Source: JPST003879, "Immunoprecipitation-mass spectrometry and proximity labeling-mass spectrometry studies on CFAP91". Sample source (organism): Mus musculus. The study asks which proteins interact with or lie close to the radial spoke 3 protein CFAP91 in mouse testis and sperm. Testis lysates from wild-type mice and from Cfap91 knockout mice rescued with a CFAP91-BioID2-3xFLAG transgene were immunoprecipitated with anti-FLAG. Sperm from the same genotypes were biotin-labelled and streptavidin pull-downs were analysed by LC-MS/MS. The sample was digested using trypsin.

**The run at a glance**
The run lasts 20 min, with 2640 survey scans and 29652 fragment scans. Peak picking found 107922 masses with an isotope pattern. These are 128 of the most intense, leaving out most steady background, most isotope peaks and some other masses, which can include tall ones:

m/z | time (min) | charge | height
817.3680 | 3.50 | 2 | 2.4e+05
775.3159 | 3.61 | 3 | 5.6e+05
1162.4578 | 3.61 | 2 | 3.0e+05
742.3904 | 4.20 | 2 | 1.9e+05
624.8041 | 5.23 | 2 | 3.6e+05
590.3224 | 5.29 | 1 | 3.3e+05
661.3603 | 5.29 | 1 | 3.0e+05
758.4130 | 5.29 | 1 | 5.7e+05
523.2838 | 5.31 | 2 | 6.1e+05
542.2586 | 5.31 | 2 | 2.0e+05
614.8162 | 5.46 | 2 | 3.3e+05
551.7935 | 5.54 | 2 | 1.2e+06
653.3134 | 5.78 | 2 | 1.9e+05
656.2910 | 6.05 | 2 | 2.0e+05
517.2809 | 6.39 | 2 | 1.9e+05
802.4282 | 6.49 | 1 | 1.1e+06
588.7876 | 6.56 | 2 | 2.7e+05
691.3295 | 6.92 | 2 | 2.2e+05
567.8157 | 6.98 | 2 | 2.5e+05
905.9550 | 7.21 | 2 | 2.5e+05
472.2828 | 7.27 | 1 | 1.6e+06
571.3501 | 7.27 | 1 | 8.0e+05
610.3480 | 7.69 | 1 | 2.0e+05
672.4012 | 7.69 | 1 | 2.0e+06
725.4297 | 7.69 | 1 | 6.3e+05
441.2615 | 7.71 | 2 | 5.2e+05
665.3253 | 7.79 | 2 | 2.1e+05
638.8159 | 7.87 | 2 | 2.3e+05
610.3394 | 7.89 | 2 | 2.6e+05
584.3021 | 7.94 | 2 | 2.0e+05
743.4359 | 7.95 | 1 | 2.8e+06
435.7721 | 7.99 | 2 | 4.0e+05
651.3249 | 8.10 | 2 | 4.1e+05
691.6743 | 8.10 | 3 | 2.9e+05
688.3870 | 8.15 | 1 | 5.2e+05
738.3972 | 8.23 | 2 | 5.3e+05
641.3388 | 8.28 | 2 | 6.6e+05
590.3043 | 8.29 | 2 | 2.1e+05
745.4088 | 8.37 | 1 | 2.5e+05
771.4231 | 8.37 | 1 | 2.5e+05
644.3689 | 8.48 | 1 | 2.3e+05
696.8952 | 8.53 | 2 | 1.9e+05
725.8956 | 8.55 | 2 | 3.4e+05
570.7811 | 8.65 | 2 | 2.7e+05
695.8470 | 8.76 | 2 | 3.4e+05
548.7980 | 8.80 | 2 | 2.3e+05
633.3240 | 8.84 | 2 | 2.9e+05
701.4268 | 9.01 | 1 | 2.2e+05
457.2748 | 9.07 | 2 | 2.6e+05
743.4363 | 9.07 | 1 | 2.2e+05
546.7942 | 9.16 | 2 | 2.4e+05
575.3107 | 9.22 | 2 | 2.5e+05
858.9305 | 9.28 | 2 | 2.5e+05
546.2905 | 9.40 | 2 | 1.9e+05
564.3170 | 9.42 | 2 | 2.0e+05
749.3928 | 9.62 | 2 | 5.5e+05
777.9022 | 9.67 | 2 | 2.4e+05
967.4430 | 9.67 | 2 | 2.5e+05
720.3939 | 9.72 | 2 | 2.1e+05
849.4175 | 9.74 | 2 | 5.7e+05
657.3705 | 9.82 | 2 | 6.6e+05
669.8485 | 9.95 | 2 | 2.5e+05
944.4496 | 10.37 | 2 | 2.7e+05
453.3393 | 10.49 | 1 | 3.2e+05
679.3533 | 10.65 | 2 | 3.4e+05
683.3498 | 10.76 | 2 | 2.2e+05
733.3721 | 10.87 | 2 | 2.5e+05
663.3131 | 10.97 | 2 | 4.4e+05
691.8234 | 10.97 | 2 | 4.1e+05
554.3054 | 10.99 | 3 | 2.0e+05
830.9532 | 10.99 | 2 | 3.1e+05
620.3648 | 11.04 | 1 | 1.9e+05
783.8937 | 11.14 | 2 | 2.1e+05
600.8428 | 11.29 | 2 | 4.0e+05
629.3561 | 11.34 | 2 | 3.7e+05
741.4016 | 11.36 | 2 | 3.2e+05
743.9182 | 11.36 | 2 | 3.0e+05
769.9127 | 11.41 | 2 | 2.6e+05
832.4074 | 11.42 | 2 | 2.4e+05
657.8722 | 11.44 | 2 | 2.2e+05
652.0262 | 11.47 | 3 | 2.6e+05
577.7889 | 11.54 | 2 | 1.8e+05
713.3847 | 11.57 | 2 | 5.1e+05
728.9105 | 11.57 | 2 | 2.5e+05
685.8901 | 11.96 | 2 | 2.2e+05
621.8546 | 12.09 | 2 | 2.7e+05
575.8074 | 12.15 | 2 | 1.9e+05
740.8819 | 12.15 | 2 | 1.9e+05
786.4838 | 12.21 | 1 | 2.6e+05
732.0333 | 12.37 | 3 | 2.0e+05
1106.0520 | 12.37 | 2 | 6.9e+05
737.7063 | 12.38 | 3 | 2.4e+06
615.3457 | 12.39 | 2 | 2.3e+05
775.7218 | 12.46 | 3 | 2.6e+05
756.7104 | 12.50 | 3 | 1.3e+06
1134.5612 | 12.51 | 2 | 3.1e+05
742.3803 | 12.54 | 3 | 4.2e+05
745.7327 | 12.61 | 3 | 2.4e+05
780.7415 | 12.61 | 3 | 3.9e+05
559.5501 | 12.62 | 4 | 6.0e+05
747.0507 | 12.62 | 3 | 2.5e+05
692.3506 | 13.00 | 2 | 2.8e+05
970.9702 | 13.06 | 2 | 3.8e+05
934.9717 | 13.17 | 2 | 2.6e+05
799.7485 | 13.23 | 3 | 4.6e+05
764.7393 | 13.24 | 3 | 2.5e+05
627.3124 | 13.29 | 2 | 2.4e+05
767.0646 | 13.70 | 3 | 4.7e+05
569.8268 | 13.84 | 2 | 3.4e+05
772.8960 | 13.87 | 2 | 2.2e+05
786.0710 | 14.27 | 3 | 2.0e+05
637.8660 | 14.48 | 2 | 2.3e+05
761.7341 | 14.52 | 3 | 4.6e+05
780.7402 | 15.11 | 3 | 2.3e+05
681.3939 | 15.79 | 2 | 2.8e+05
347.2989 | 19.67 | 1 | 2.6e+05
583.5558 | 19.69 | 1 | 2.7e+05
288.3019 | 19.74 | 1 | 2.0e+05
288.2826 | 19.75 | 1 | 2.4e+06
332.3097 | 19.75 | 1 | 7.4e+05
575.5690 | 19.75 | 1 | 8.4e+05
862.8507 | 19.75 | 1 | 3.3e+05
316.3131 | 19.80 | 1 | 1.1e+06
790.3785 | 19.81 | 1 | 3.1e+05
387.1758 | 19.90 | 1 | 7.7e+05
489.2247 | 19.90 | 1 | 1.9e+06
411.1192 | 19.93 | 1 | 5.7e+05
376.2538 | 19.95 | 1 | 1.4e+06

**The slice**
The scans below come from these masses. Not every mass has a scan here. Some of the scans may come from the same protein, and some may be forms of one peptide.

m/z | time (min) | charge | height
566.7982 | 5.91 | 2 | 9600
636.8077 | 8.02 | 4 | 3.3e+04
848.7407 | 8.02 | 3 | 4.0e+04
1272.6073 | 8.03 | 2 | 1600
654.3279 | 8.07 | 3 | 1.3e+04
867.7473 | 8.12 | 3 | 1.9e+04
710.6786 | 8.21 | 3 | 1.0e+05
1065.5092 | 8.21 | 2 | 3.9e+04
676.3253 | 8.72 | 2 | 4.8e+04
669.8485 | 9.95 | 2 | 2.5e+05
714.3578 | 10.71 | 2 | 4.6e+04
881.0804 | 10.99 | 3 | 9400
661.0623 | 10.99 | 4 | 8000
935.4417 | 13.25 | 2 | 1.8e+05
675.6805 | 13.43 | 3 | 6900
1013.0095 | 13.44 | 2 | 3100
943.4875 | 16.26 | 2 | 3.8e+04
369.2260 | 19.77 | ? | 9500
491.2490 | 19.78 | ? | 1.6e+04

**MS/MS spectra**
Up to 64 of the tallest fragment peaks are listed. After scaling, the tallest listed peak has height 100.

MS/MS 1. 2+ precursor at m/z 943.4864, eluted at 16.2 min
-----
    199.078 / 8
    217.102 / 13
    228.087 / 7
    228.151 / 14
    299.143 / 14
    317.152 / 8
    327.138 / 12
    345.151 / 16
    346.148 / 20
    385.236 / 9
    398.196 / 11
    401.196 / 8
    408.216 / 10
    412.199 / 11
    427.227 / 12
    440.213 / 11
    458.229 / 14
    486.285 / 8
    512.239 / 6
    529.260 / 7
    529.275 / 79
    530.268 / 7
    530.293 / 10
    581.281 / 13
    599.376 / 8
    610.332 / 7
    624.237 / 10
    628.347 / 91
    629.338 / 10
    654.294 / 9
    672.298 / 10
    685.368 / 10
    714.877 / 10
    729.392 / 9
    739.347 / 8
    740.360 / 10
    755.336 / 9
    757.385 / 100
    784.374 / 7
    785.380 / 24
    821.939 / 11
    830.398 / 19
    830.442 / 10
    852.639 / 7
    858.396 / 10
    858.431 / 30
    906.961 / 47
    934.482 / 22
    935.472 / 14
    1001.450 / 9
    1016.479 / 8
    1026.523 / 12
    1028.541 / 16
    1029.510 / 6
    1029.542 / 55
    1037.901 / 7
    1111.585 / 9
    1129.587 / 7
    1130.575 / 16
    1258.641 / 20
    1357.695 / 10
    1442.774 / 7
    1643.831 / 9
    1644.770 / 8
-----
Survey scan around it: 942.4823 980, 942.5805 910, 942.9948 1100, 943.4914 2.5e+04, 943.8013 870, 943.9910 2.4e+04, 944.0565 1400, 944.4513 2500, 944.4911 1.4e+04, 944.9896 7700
Interpreted peaks:
- 345.15: b(2)
- 486.29: y(4)
- 529.28: b(4)
- 599.38: y(5)
- 610.33: b(5)-H2O
- 628.35: b(5)
- 672.30: internal-PAC(cam)TLE
- 714.88: y(13)²⁺
- 729.39: a(6)
- 757.39: b(6)
- 821.94: y(15)²⁺
- 830.44: a(7)
- 858.43: b(7)
- 934.48: precursor-H2O²⁺
- 1026.52: b(9)
- 1028.54: y(9)
- 1111.59: y(10)-H2O
- 1129.59: y(10)
- 1258.64: y(11)
- 1357.70: y(12)
Leading candidate: (cam)-WTLAVETPAC(cam)TLELPK
Match probability: 90%
From: Cilia- and flagella-associated protein 251 (Cfap251, E9Q743)

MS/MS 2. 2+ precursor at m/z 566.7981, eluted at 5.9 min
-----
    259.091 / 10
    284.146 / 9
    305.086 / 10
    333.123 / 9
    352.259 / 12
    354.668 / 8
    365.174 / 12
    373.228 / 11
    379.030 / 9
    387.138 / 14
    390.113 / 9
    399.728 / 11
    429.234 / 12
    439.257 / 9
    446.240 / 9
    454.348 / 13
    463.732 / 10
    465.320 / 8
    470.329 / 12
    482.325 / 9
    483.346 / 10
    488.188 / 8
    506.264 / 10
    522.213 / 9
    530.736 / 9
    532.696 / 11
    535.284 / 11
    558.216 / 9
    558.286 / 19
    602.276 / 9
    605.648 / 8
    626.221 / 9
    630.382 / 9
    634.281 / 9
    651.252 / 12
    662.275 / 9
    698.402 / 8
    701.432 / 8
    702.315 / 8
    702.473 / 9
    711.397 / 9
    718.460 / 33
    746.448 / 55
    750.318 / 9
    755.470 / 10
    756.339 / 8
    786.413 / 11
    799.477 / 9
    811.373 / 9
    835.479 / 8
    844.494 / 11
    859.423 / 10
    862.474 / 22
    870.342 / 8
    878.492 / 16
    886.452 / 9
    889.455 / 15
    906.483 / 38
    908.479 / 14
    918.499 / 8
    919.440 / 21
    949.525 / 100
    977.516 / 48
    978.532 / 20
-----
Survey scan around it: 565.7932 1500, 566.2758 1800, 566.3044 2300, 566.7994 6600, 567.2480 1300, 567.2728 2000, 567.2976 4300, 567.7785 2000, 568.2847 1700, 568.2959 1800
Interpreted peaks:
- 333.12: internal-TC(cam)A
- 387.14: y(3)
- 465.32: b(4)-NH3
- 488.19: y(4)
- 558.29: precursor-NH3²⁺
- 651.25: y(5)
- 718.46: a(6)
- 746.45: b(6)
- 889.46: b(7)-NH3
- 906.48: b(7)
- 949.53: a(8)
- 977.52: b(8)
Leading candidate: RVILYTC(cam)AH
Match probability: 98%
From: Cilia- and flagella-associated protein 251 (Cfap251, E9Q743)

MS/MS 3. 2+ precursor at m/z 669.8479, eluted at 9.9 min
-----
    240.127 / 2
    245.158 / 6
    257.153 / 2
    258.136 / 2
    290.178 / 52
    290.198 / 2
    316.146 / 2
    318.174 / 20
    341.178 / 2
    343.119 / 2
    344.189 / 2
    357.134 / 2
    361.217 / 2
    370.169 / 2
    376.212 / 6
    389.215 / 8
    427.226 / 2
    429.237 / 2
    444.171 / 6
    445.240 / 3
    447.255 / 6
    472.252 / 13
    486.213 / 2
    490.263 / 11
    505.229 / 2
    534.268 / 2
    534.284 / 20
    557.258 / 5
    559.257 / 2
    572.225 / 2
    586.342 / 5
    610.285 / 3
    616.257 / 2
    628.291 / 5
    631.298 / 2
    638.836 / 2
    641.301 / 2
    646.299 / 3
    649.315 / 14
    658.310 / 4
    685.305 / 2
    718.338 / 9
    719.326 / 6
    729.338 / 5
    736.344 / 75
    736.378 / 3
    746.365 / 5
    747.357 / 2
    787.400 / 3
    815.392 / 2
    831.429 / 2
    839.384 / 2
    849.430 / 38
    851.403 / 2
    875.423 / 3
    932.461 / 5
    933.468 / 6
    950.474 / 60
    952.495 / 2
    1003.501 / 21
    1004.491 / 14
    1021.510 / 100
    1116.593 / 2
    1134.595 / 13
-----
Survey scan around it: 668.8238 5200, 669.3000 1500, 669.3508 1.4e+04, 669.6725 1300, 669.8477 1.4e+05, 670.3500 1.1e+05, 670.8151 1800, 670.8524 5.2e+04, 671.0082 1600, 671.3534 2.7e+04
Interpreted peaks:
- 361.22: a(3)
- 376.21: y(3)
- 389.22: b(3)
- 429.24: y(4)-H2O
- 447.26: y(4)
- 472.25: b(4)-H2O
- 490.26: b(4)
- 534.28: y(5)
- 631.30: y(6)-H2O
- 649.32: y(6)
- 718.34: y(7)-H2O
- 719.33: y(7)-NH3
- 736.34: y(7)
- 787.40: b(7)-H2O
- 831.43: y(8)-H2O
- 849.43: y(8)
- 932.46: y(9)-H2O
- 933.47: y(9)-H2O+i
- 950.47: y(9)
- 1003.50: y(10)-H2O
- 1004.49: y(10)-NH3
- 1021.51: y(10)
- 1116.59: y(11)-H2O
- 1134.60: y(11)
Leading candidate: (cam)-FLATISDSATQK
Match probability: 90%
From: Cilia- and flagella-associated protein 251 (Cfap251, E9Q743)

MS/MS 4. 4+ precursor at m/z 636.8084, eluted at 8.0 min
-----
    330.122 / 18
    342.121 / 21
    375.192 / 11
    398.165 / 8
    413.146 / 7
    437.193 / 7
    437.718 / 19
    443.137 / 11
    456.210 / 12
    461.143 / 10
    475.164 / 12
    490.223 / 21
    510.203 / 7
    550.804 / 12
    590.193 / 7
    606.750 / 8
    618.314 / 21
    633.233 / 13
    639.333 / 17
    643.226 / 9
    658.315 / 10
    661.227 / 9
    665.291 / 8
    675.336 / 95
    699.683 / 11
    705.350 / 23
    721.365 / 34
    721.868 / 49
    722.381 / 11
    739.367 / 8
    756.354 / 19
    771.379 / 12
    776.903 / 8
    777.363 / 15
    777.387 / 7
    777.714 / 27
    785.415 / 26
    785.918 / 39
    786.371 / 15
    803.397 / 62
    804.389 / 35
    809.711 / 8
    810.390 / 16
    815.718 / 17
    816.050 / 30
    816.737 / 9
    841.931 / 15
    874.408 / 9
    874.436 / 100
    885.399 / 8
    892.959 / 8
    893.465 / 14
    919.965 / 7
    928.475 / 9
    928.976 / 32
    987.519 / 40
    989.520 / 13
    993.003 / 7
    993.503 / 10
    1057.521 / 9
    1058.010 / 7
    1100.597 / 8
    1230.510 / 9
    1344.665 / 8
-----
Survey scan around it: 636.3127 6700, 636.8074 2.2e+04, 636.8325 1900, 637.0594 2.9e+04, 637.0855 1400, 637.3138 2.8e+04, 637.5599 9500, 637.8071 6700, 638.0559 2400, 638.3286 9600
Interpreted peaks:
- 375.19: y(3)
- 437.72: y(8)²⁺
- 475.16: internal-DTEE
- 490.22: y(4)
- 550.80: y(10)²⁺
- 618.31: y(5)
- 639.33: internal-PEDILA
- 658.32: y(6)-NH3
- 665.29: b(12)²⁺
- 675.34: y(6)
- 705.35: y(19)³⁺
- 721.37: y(13)²⁺
- 721.87: y(13)²⁺+i
- 776.90: y(14)-NH3²⁺
- 777.36: y(21)³⁺
- 785.42: y(14)²⁺
- 785.92: y(14)²⁺+i
- 786.37: y(7)-NH3
- 803.40: y(7)
- 815.72: y(22)³⁺
- 816.05: y(22)³⁺+i
- 874.44: y(8)
- 892.96: y(16)²⁺
- 893.47: y(16)²⁺+i
- 919.97: y(17)-NH3²⁺
- 928.48: y(17)²⁺
- 987.52: y(9)
- 993.00: y(18)²⁺
- 993.50: y(18)²⁺+i
- 1057.52: y(19)²⁺
- 1100.60: y(10)
- 1344.67: y(12)
Leading candidate: VDDTEEASQKPEDILAQGKDEAR
Match probability: 99%
From: Cilia- and flagella-associated protein 251 (Cfap251, E9Q743)

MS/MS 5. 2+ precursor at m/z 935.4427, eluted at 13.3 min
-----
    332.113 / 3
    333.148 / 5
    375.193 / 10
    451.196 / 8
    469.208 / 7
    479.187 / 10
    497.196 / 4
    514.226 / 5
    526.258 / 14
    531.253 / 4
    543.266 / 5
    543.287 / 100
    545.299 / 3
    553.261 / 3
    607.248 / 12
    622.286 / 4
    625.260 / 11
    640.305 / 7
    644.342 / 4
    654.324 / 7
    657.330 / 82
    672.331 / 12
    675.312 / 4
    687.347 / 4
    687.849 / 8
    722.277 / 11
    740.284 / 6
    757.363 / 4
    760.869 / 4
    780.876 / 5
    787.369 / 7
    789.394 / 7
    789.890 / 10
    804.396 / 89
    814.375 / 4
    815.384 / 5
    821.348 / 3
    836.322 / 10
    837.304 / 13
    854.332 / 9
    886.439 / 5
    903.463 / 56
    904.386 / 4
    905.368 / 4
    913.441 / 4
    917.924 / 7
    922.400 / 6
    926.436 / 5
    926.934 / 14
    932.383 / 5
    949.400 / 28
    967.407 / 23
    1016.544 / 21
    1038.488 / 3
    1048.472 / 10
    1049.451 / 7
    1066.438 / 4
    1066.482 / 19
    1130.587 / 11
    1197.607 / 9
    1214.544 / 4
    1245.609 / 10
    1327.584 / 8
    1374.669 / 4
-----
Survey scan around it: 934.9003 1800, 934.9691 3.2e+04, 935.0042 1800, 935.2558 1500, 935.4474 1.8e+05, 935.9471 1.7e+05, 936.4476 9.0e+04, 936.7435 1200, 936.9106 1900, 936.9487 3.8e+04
Interpreted peaks:
- 375.19: y(3)
- 469.21: a(4)
- 479.19: b(4)-H2O
- 497.20: b(4)
- 526.26: y(5)-NH3
- 543.29: y(5)
- 607.25: b(5)-H2O
- 625.26: b(5)
- 640.31: y(6)-NH3
- 657.33: y(6)
- 687.35: y(12)²⁺
- 722.28: b(6)-H2O
- 740.28: b(6)
- 760.87: y(13)²⁺
- 780.88: y(14)-NH3²⁺
- 787.37: y(7)-NH3
- 789.39: y(14)²⁺
- 789.89: y(14)²⁺+i
- 804.40: y(7)
- 836.32: b(7)-H2O
- 837.30: b(7)-NH3
- 854.33: b(7)
- 886.44: y(8)-NH3
- 903.46: y(8)
- 926.44: precursor-H2O²⁺
- 926.93: precursor-NH3²⁺
- 949.40: b(8)-H2O
- 967.41: b(8)
- 1016.54: y(9)
- 1038.49: a(9)
- 1048.47: b(9)-H2O
- 1049.45: b(9)-NH3
- 1066.48: b(9)
- 1130.59: y(10)
- 1245.61: y(11)
- 1327.58: b(11)
Leading candidate: EYGFQDNLVFNPANNK
Match probability: 99%
From: Cilia- and flagella-associated protein 251 (Cfap251, E9Q743)

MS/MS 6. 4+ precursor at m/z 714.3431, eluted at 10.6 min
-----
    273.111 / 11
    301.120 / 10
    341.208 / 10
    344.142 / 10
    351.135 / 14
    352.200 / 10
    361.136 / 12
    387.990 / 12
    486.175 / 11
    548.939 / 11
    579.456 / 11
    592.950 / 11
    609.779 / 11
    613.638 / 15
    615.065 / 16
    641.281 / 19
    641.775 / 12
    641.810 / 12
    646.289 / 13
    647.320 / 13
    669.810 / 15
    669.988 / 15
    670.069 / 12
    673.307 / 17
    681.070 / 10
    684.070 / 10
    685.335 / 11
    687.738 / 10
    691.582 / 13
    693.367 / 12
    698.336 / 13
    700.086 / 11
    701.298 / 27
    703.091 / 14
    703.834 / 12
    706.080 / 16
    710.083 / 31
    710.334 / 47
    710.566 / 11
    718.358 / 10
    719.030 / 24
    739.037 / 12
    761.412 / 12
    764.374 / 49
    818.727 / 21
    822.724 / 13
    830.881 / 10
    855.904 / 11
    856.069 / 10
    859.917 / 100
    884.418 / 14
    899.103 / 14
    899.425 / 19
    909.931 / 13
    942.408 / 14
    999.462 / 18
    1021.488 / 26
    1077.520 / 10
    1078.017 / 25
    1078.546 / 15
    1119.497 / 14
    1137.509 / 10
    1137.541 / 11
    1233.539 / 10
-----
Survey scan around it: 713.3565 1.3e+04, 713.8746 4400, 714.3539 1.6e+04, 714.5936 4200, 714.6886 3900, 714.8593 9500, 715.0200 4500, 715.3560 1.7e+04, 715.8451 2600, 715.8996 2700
Interpreted peaks:
- 641.28: y(10)²⁺
- 673.31: a(5)
- 685.34: internal-PNIISC(cam)
- 701.30: b(5)
- 710.08: precursor-NH3⁴⁺
- 710.33: precursor-NH3⁴⁺+i
- 764.37: y(19)³⁺
- 818.73: y(20)³⁺
- 859.92: y(14)²⁺
- 999.46: b(8)
- 1077.52: y(18)²⁺
- 1119.50: b(9)-NH3
- 1137.54: y(19)-NH3²⁺
Leading candidate: (cam)-NTQYHLQGHPNIISC(cam)LC(cam)VSEDRR
Match probability: 25%
Close rivals: NTQYH(cam)LQGHPNIISC(cam)LC(cam)VSEDRR (10%)
The doubt is over which residue is modified.
From: Cilia- and flagella-associated protein 251 (Cfap251, E9Q743), if the peptide is right

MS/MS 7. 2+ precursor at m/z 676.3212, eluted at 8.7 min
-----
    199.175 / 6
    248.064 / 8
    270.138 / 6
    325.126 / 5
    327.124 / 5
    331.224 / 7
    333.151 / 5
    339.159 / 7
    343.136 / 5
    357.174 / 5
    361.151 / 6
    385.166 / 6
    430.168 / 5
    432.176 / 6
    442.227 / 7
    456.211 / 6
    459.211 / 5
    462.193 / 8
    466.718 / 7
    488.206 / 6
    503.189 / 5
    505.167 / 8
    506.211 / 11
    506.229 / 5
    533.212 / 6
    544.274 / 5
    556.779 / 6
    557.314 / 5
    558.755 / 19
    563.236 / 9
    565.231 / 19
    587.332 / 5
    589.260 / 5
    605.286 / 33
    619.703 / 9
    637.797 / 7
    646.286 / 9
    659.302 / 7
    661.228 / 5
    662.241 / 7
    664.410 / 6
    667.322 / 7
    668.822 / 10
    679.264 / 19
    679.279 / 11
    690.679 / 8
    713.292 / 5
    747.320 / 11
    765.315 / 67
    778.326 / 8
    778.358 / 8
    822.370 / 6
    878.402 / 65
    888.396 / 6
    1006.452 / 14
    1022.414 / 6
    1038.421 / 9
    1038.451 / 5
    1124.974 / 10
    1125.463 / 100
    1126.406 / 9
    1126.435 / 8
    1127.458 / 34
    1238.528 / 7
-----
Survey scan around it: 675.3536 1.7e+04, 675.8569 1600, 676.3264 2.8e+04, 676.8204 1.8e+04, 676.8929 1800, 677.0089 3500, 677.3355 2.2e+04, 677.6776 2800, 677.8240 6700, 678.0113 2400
Interpreted peaks:
- 361.15: internal-ISC(cam)
- 488.21: y(4)-H2O
- 506.23: y(4)
- 563.24: y(9)²⁺
- 605.29: y(5)
- 667.32: precursor-H2O²⁺
- 747.32: y(6)-H2O
- 765.32: y(6)
- 878.40: y(7)
- 1038.42: y(8)
- 1125.46: y(9)
- 1238.53: y(10)
Leading candidate: IISC(cam)LC(cam)VSEDR
Match probability: 99%
From: Cilia- and flagella-associated protein 251 (Cfap251, E9Q743)

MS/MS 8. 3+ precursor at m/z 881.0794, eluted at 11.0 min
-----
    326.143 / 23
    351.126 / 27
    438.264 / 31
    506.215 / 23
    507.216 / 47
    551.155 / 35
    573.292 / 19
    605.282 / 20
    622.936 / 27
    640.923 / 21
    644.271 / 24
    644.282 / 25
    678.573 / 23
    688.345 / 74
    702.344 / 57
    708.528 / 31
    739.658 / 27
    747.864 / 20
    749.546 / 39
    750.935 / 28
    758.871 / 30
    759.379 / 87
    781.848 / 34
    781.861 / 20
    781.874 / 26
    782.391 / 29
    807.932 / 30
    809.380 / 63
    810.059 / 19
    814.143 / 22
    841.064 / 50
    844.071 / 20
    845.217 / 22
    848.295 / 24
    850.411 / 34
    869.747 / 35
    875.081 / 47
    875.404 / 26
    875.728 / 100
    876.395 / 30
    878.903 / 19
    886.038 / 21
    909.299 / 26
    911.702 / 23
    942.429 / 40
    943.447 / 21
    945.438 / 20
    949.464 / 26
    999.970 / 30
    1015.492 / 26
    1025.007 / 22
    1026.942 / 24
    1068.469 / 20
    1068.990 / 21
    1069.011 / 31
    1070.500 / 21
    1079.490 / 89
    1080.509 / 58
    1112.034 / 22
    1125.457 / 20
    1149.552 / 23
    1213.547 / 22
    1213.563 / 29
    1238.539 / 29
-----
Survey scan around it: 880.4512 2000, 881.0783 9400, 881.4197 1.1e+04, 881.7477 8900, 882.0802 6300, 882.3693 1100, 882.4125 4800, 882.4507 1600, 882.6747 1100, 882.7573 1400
Against scan 7, this peptide measures about 1289.59 Da heavier. Recurring here: scan 7's y(5), y(9) and y(10).
Interpreted peaks:
- 326.14: b(3)-H2O
- 506.22: y(4)
- 507.22: b(4)
- 605.28: y(5)
- 644.28: b(5)
- 702.34: b(12)²⁺
- 758.87: b(13)²⁺
- 781.87: y(13)²⁺
- 809.38: y(20)³⁺
- 850.41: y(14)²⁺
- 875.08: precursor-H2O³⁺
- 875.40: precursor-NH3³⁺
- 878.90: y(15)²⁺
- 942.43: b(8)
- 1079.49: b(9)
- 1112.03: b(19)²⁺
- 1125.46: y(9)
- 1149.55: y(19)²⁺
- 1213.56: y(20)²⁺
- 1238.54: y(10)
Leading candidate: NTQYHLQGHPNIISC(cam)LC(cam)VSEDR
Match probability: 99%
From: Cilia- and flagella-associated protein 251 (Cfap251, E9Q743)

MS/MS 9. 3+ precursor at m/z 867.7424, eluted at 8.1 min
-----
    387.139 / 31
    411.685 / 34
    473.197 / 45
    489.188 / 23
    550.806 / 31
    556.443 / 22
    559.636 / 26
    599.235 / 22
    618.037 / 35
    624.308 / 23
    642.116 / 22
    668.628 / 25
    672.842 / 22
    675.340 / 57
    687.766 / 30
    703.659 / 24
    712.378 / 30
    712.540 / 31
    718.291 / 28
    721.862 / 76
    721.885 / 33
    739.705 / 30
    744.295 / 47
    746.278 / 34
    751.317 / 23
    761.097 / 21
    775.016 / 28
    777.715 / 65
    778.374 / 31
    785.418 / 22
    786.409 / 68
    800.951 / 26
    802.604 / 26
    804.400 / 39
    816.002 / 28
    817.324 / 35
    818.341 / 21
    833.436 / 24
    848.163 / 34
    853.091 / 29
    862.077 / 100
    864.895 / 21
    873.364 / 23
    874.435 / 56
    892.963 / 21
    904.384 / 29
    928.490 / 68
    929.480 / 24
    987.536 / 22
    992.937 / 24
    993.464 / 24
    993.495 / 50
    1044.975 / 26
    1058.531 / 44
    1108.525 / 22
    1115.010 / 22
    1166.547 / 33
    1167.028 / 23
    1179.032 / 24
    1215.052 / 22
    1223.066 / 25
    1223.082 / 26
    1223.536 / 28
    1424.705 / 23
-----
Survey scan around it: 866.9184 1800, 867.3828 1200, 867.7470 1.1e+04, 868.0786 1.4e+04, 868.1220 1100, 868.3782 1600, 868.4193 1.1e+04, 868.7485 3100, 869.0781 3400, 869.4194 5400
Interpreted peaks: -
Leading candidate: no reliable match

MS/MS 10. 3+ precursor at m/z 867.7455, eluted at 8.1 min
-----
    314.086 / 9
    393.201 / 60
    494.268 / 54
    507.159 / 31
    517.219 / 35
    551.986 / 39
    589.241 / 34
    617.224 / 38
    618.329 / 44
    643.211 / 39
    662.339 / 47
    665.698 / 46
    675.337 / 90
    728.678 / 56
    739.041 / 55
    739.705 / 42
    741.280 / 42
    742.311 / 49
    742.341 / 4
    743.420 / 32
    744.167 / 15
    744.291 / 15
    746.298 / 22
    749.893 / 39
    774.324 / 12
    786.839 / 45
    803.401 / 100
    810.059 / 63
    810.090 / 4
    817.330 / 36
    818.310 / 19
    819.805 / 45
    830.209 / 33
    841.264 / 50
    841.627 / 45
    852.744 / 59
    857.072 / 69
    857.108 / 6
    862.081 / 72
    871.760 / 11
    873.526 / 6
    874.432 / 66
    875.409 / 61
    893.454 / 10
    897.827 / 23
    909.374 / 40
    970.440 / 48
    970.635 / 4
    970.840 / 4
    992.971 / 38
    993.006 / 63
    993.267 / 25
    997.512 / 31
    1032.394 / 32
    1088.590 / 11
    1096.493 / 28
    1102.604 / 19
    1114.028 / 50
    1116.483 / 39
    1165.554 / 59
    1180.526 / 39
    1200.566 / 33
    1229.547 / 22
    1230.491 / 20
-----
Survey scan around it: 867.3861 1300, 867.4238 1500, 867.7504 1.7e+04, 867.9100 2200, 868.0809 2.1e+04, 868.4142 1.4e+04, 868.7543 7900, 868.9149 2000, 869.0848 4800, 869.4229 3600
Compared with scan 4, the neutral mass is about 57.01 Da heavier. Shared peaks include scan 4's y(5), y(6), y(7), y(8) and y(18)²⁺.
Interpreted peaks:
- 393.20: y(7)-H2O²⁺
- 494.27: y(9)²⁺
- 618.33: y(5)
- 675.34: y(6)
- 739.04: y(20)³⁺
- 742.31: b(13)-H2O²⁺
- 746.30: b(6)
- 803.40: y(7)
- 817.33: b(7)
- 862.08: precursor-NH3³⁺
- 874.43: y(8)
- 993.01: y(18)²⁺
- 1032.39: b(9)
- 1114.03: b(20)²⁺
- 1165.55: y(21)²⁺
Leading candidate: (cam)-VDDTEEASQKPEDILAQGKDEAR
Match probability: 55%
Close rivals: VD(cam)DTEEASQKPEDILAQGKDEAR (10%)
The doubt is over which residue is modified.
From: Cilia- and flagella-associated protein 251 (Cfap251, E9Q743), if the peptide is right

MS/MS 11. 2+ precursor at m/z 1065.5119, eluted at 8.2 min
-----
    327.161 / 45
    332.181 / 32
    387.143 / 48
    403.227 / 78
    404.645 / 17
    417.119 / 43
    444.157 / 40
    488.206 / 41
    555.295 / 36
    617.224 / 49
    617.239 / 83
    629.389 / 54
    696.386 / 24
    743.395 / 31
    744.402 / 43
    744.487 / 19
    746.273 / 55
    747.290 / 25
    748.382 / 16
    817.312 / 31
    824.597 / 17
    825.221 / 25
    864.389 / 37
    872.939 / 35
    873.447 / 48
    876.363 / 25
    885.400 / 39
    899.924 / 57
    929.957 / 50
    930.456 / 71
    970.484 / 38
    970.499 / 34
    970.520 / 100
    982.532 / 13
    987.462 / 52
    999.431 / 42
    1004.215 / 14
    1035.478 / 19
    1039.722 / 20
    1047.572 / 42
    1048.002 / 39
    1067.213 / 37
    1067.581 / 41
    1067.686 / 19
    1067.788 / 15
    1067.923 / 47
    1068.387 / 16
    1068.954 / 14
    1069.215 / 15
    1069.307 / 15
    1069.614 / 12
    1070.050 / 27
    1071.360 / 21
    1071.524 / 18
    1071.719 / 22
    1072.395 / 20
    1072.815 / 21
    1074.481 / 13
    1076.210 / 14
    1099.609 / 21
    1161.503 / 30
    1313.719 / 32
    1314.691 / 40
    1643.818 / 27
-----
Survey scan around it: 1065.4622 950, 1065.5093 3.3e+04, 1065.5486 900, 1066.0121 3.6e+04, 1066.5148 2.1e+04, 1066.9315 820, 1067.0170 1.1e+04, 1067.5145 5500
Interpreted peaks:
- 387.14: b(3)
- 403.23: y(4)
- 488.21: b(4)
- 617.24: b(5)
- 629.39: y(6)
- 746.27: b(6)
- 748.38: y(14)-H2O²⁺
- 817.31: b(7)
- 864.39: b(15)²⁺
- 873.45: y(8)
- 899.92: b(16)²⁺
- 929.96: y(17)²⁺
- 930.46: y(17)²⁺+i
- 970.52: y(9)
- 987.46: y(18)²⁺
- 1313.72: y(12)
Leading candidate: (cam)-VDDTEEASQKPEDILAQGK
Match probability: 90%
From: Cilia- and flagella-associated protein 251 (Cfap251, E9Q743)

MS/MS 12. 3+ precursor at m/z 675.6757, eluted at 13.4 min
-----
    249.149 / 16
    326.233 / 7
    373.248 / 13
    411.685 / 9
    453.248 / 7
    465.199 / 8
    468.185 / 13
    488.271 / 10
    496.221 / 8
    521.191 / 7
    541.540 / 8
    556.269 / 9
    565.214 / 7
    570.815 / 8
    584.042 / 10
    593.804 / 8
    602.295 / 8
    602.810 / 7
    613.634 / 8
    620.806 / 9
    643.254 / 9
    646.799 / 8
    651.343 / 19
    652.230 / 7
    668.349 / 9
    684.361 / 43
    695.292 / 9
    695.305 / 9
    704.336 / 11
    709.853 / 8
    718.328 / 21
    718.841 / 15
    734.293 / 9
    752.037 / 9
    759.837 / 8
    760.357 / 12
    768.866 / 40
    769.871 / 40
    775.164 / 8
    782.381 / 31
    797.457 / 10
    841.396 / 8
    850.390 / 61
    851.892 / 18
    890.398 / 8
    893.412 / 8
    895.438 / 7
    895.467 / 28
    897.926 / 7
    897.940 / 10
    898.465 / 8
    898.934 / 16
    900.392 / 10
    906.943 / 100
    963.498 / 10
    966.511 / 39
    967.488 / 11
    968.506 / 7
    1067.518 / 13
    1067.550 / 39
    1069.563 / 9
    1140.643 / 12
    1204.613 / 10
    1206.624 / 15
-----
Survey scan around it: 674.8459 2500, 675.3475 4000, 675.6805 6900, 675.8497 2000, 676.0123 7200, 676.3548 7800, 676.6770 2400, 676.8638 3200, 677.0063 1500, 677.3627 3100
Interpreted peaks:
- 593.80: y(10)-H2O²⁺
- 602.81: y(10)²⁺
- 651.34: y(5)
- 760.36: y(13)-NH3²⁺
- 768.87: y(13)²⁺
- 782.38: y(6)
- 841.40: y(14)-H2O²⁺
- 850.39: y(14)²⁺
- 895.47: y(7)
- 897.94: y(15)-H2O²⁺
- 906.94: y(15)²⁺
- 963.50: y(16)²⁺
- 966.51: y(8)
- 1067.55: y(9)
- 1204.61: y(10)
Leading candidate: VILYTC(cam)AHTAIMYDVVR
Match probability: 99%
From: Cilia- and flagella-associated protein 251 (Cfap251, E9Q743)

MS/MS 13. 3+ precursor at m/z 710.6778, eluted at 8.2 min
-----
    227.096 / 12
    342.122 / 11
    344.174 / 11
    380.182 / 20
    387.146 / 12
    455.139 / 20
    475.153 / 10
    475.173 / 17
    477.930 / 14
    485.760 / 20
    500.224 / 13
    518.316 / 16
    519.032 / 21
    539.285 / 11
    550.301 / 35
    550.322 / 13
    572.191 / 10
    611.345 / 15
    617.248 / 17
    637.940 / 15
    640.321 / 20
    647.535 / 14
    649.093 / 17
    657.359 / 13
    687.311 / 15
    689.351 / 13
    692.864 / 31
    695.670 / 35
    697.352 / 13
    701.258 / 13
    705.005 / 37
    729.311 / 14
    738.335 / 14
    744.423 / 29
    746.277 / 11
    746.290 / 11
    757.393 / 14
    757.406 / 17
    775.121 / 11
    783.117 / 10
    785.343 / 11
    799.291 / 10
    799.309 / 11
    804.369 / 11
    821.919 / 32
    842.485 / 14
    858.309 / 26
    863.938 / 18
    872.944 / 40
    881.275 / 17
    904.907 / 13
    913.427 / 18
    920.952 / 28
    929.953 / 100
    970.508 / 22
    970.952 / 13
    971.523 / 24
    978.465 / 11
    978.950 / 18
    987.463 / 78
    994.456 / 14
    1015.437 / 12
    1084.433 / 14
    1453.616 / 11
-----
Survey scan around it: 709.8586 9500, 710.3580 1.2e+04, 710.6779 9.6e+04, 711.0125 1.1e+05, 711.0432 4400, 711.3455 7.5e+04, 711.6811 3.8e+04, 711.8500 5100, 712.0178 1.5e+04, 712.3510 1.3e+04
The same neutral mass as scan 11, at another charge and at about the same time. The peaks in common include scan 11's b(3), b(5), b(6), y(9), y(17)²⁺ and y(18)²⁺.
Interpreted peaks:
- 387.15: b(3)
- 485.76: y(9)²⁺
- 617.25: b(5)
- 657.36: y(12)²⁺
- 692.86: y(13)²⁺
- 705.01: precursor-NH3³⁺
- 744.42: y(7)
- 746.29: b(6)
- 757.39: y(14)²⁺
- 799.31: b(7)-H2O
- 821.92: y(15)²⁺
- 863.94: y(16)-NH3²⁺
- 920.95: y(17)-H2O²⁺
- 929.95: y(17)²⁺
- 970.51: y(9)
- 978.47: y(18)-H2O²⁺
- 978.95: y(18)-NH3²⁺
- 987.46: y(18)²⁺
Leading candidate: (cam)-VDDTEEASQKPEDILAQGK
Match probability: 85%
From: Cilia- and flagella-associated protein 251 (Cfap251, E9Q743)

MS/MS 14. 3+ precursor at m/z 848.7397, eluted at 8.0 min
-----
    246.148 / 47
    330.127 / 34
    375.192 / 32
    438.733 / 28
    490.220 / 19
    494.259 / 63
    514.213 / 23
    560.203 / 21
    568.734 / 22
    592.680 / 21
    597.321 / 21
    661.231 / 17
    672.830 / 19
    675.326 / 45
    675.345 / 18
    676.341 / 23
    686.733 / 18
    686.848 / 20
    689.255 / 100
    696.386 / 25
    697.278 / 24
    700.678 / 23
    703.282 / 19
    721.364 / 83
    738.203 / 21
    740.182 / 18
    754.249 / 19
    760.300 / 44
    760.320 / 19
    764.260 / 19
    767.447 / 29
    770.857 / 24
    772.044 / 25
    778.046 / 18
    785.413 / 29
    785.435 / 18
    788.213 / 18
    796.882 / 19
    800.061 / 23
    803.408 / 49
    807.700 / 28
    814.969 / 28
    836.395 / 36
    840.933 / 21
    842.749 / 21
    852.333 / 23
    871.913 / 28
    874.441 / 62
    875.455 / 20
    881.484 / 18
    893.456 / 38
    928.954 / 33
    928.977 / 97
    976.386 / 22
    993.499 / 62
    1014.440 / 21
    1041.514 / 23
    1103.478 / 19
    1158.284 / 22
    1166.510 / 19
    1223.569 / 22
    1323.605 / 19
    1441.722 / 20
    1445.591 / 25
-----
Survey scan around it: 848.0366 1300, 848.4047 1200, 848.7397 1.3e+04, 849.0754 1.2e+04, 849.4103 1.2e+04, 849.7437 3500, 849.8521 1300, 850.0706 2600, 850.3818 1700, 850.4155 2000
Same neutral mass as scan 4, at another charge and at about the same time. Shared peaks include scan 4's y(3), y(4), y(6), y(7), y(8), y(13)²⁺ and y(14)²⁺.
Interpreted peaks:
- 330.13: b(3)
- 375.19: y(3)
- 490.22: y(4)
- 494.26: y(9)²⁺
- 672.83: y(12)²⁺
- 675.35: y(6)
- 689.26: b(6)
- 721.36: y(13)²⁺
- 760.30: b(7)
- 785.41: y(14)²⁺
- 803.41: y(7)
- 840.93: y(15)-NH3²⁺
- 842.75: precursor-H2O³⁺
- 874.44: y(8)
- 1103.48: b(10)
- 1441.72: y(13)
Leading candidate: VDDTEEASQKPEDILAQGKDEAR
Match probability: 99%
From: Cilia- and flagella-associated protein 251 (Cfap251, E9Q743)

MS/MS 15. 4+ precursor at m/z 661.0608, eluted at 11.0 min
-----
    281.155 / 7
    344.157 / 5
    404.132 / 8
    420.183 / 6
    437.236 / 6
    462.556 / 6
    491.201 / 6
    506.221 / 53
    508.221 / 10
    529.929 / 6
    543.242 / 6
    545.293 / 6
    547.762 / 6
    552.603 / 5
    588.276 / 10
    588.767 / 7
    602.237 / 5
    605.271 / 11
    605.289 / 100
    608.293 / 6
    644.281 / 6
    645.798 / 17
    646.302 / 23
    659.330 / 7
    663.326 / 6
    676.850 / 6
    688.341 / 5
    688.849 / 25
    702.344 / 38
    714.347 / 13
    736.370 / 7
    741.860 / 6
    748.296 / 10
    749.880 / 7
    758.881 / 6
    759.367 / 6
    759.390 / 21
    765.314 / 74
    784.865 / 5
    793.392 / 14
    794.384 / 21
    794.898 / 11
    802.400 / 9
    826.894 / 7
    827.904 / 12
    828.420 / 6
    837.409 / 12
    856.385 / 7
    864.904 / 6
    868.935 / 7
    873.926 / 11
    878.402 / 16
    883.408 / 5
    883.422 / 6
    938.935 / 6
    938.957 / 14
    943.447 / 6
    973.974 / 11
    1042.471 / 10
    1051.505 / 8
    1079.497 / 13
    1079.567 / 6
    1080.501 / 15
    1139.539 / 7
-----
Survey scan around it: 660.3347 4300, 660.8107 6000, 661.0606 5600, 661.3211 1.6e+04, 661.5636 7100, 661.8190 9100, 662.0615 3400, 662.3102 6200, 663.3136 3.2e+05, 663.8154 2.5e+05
The same neutral mass as scan 8, at another charge and at about the same time. Recurring here: scan 8's b(5), b(9), b(12)²⁺, b(13)²⁺, y(4) and y(5).
Interpreted peaks:
- 344.16: b(3)
- 506.22: y(4)
- 605.29: y(5)
- 644.28: b(5)
- 645.80: b(11)²⁺
- 646.30: b(11)²⁺+i
- 702.34: b(12)²⁺
- 748.30: y(6)-NH3
- 749.88: b(13)-H2O²⁺
- 758.88: b(13)²⁺
- 765.31: y(6)
- 793.39: b(14)-H2O²⁺
- 802.40: b(14)²⁺
- 878.40: y(7)
- 938.96: b(16)²⁺
- 1051.51: a(9)
- 1079.50: b(9)
- 1080.50: b(9)+i
Leading candidate: NTQYHLQGHPNIISC(cam)LC(cam)VSEDR
Match probability: 99%
From: Cilia- and flagella-associated protein 251 (Cfap251, E9Q743)

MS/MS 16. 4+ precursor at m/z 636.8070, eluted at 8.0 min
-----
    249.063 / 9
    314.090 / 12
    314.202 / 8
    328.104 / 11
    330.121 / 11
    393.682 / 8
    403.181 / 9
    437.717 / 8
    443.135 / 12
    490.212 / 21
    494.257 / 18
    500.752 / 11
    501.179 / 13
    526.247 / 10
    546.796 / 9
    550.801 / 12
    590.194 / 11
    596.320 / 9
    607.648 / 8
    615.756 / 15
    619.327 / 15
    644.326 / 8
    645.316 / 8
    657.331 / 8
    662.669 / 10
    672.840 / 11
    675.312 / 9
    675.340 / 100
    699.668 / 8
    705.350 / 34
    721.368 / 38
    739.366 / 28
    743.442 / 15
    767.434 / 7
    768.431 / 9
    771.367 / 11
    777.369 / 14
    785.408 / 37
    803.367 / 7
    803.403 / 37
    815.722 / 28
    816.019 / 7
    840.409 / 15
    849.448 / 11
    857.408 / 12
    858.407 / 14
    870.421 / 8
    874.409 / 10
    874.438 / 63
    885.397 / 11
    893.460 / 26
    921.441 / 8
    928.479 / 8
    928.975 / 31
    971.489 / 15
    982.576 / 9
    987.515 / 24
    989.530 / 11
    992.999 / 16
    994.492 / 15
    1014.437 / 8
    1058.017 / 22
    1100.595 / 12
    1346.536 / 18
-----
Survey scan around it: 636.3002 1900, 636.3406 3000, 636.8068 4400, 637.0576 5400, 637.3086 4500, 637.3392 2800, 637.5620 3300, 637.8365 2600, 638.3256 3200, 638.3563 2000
The same neutral mass as scan 14, at another charge and at about the same time. Shared peaks include scan 14's y(6), y(7), y(8), y(9)²⁺, y(12)²⁺, y(13)²⁺ and y(14)²⁺.
Interpreted peaks:
- 437.72: y(8)²⁺
- 494.26: y(9)²⁺
- 550.80: y(10)²⁺
- 619.33: y(17)³⁺
- 657.33: y(6)-H2O
- 672.84: y(12)²⁺
- 675.34: y(6)
- 705.35: y(19)³⁺
- 721.37: y(13)²⁺
- 777.37: y(21)³⁺
- 785.41: y(14)²⁺
- 803.40: y(7)
- 815.72: y(22)³⁺
- 849.45: y(15)²⁺
- 857.41: y(8)-NH3
- 874.44: y(8)
- 928.48: y(17)²⁺
- 987.52: y(9)
- 993.00: y(18)²⁺
- 1100.60: y(10)
Leading candidate: VDDTEEASQKPEDILAQGKDEAR
Match probability: 99%
From: Cilia- and flagella-associated protein 251 (Cfap251, E9Q743)

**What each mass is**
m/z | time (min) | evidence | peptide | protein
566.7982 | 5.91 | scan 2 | RVILYTC(cam)AH | Cfap251
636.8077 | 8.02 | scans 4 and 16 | VDDTEEASQKPEDILAQGKDEAR | Cfap251
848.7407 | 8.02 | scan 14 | VDDTEEASQKPEDILAQGKDEAR | Cfap251
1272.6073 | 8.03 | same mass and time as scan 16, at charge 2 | VDDTEEASQKPEDILAQGKDEAR | Cfap251
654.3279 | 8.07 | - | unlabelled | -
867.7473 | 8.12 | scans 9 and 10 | (cam)-VDDTEEASQKPEDILAQGKDEAR (uncertain) | Cfap251, if the peptide is right
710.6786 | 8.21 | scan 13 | (cam)-VDDTEEASQKPEDILAQGK | Cfap251
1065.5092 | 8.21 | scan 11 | (cam)-VDDTEEASQKPEDILAQGK | Cfap251
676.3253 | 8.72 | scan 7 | IISC(cam)LC(cam)VSEDR | Cfap251
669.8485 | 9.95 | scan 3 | (cam)-FLATISDSATQK | Cfap251
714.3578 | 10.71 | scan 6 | (cam)-NTQYHLQGHPNIISC(cam)LC(cam)VSEDRR (only a guess) | Cfap251, if the peptide is right
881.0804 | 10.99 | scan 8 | NTQYHLQGHPNIISC(cam)LC(cam)VSEDR | Cfap251
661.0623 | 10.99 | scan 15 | NTQYHLQGHPNIISC(cam)LC(cam)VSEDR | Cfap251
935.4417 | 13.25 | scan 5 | EYGFQDNLVFNPANNK | Cfap251
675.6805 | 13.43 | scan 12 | VILYTC(cam)AHTAIMYDVVR | Cfap251
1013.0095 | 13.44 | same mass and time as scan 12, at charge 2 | VILYTC(cam)AHTAIMYDVVR | Cfap251
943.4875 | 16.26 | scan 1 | (cam)-WTLAVETPAC(cam)TLELPK | Cfap251
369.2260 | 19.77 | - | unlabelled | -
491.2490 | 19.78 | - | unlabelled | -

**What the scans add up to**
- Scans 1, 2, 3, 4, 5, 7, 8, 11, 12, 13, 14, 15 and 16: 9 peptides of Cilia- and flagella-associated protein 251 (Cfap251, E9Q743). These scans cover residues 335-357, 421-460, 509-520 and 526-557 of its 1299 residues. Scans 6 and 10 may belong here too.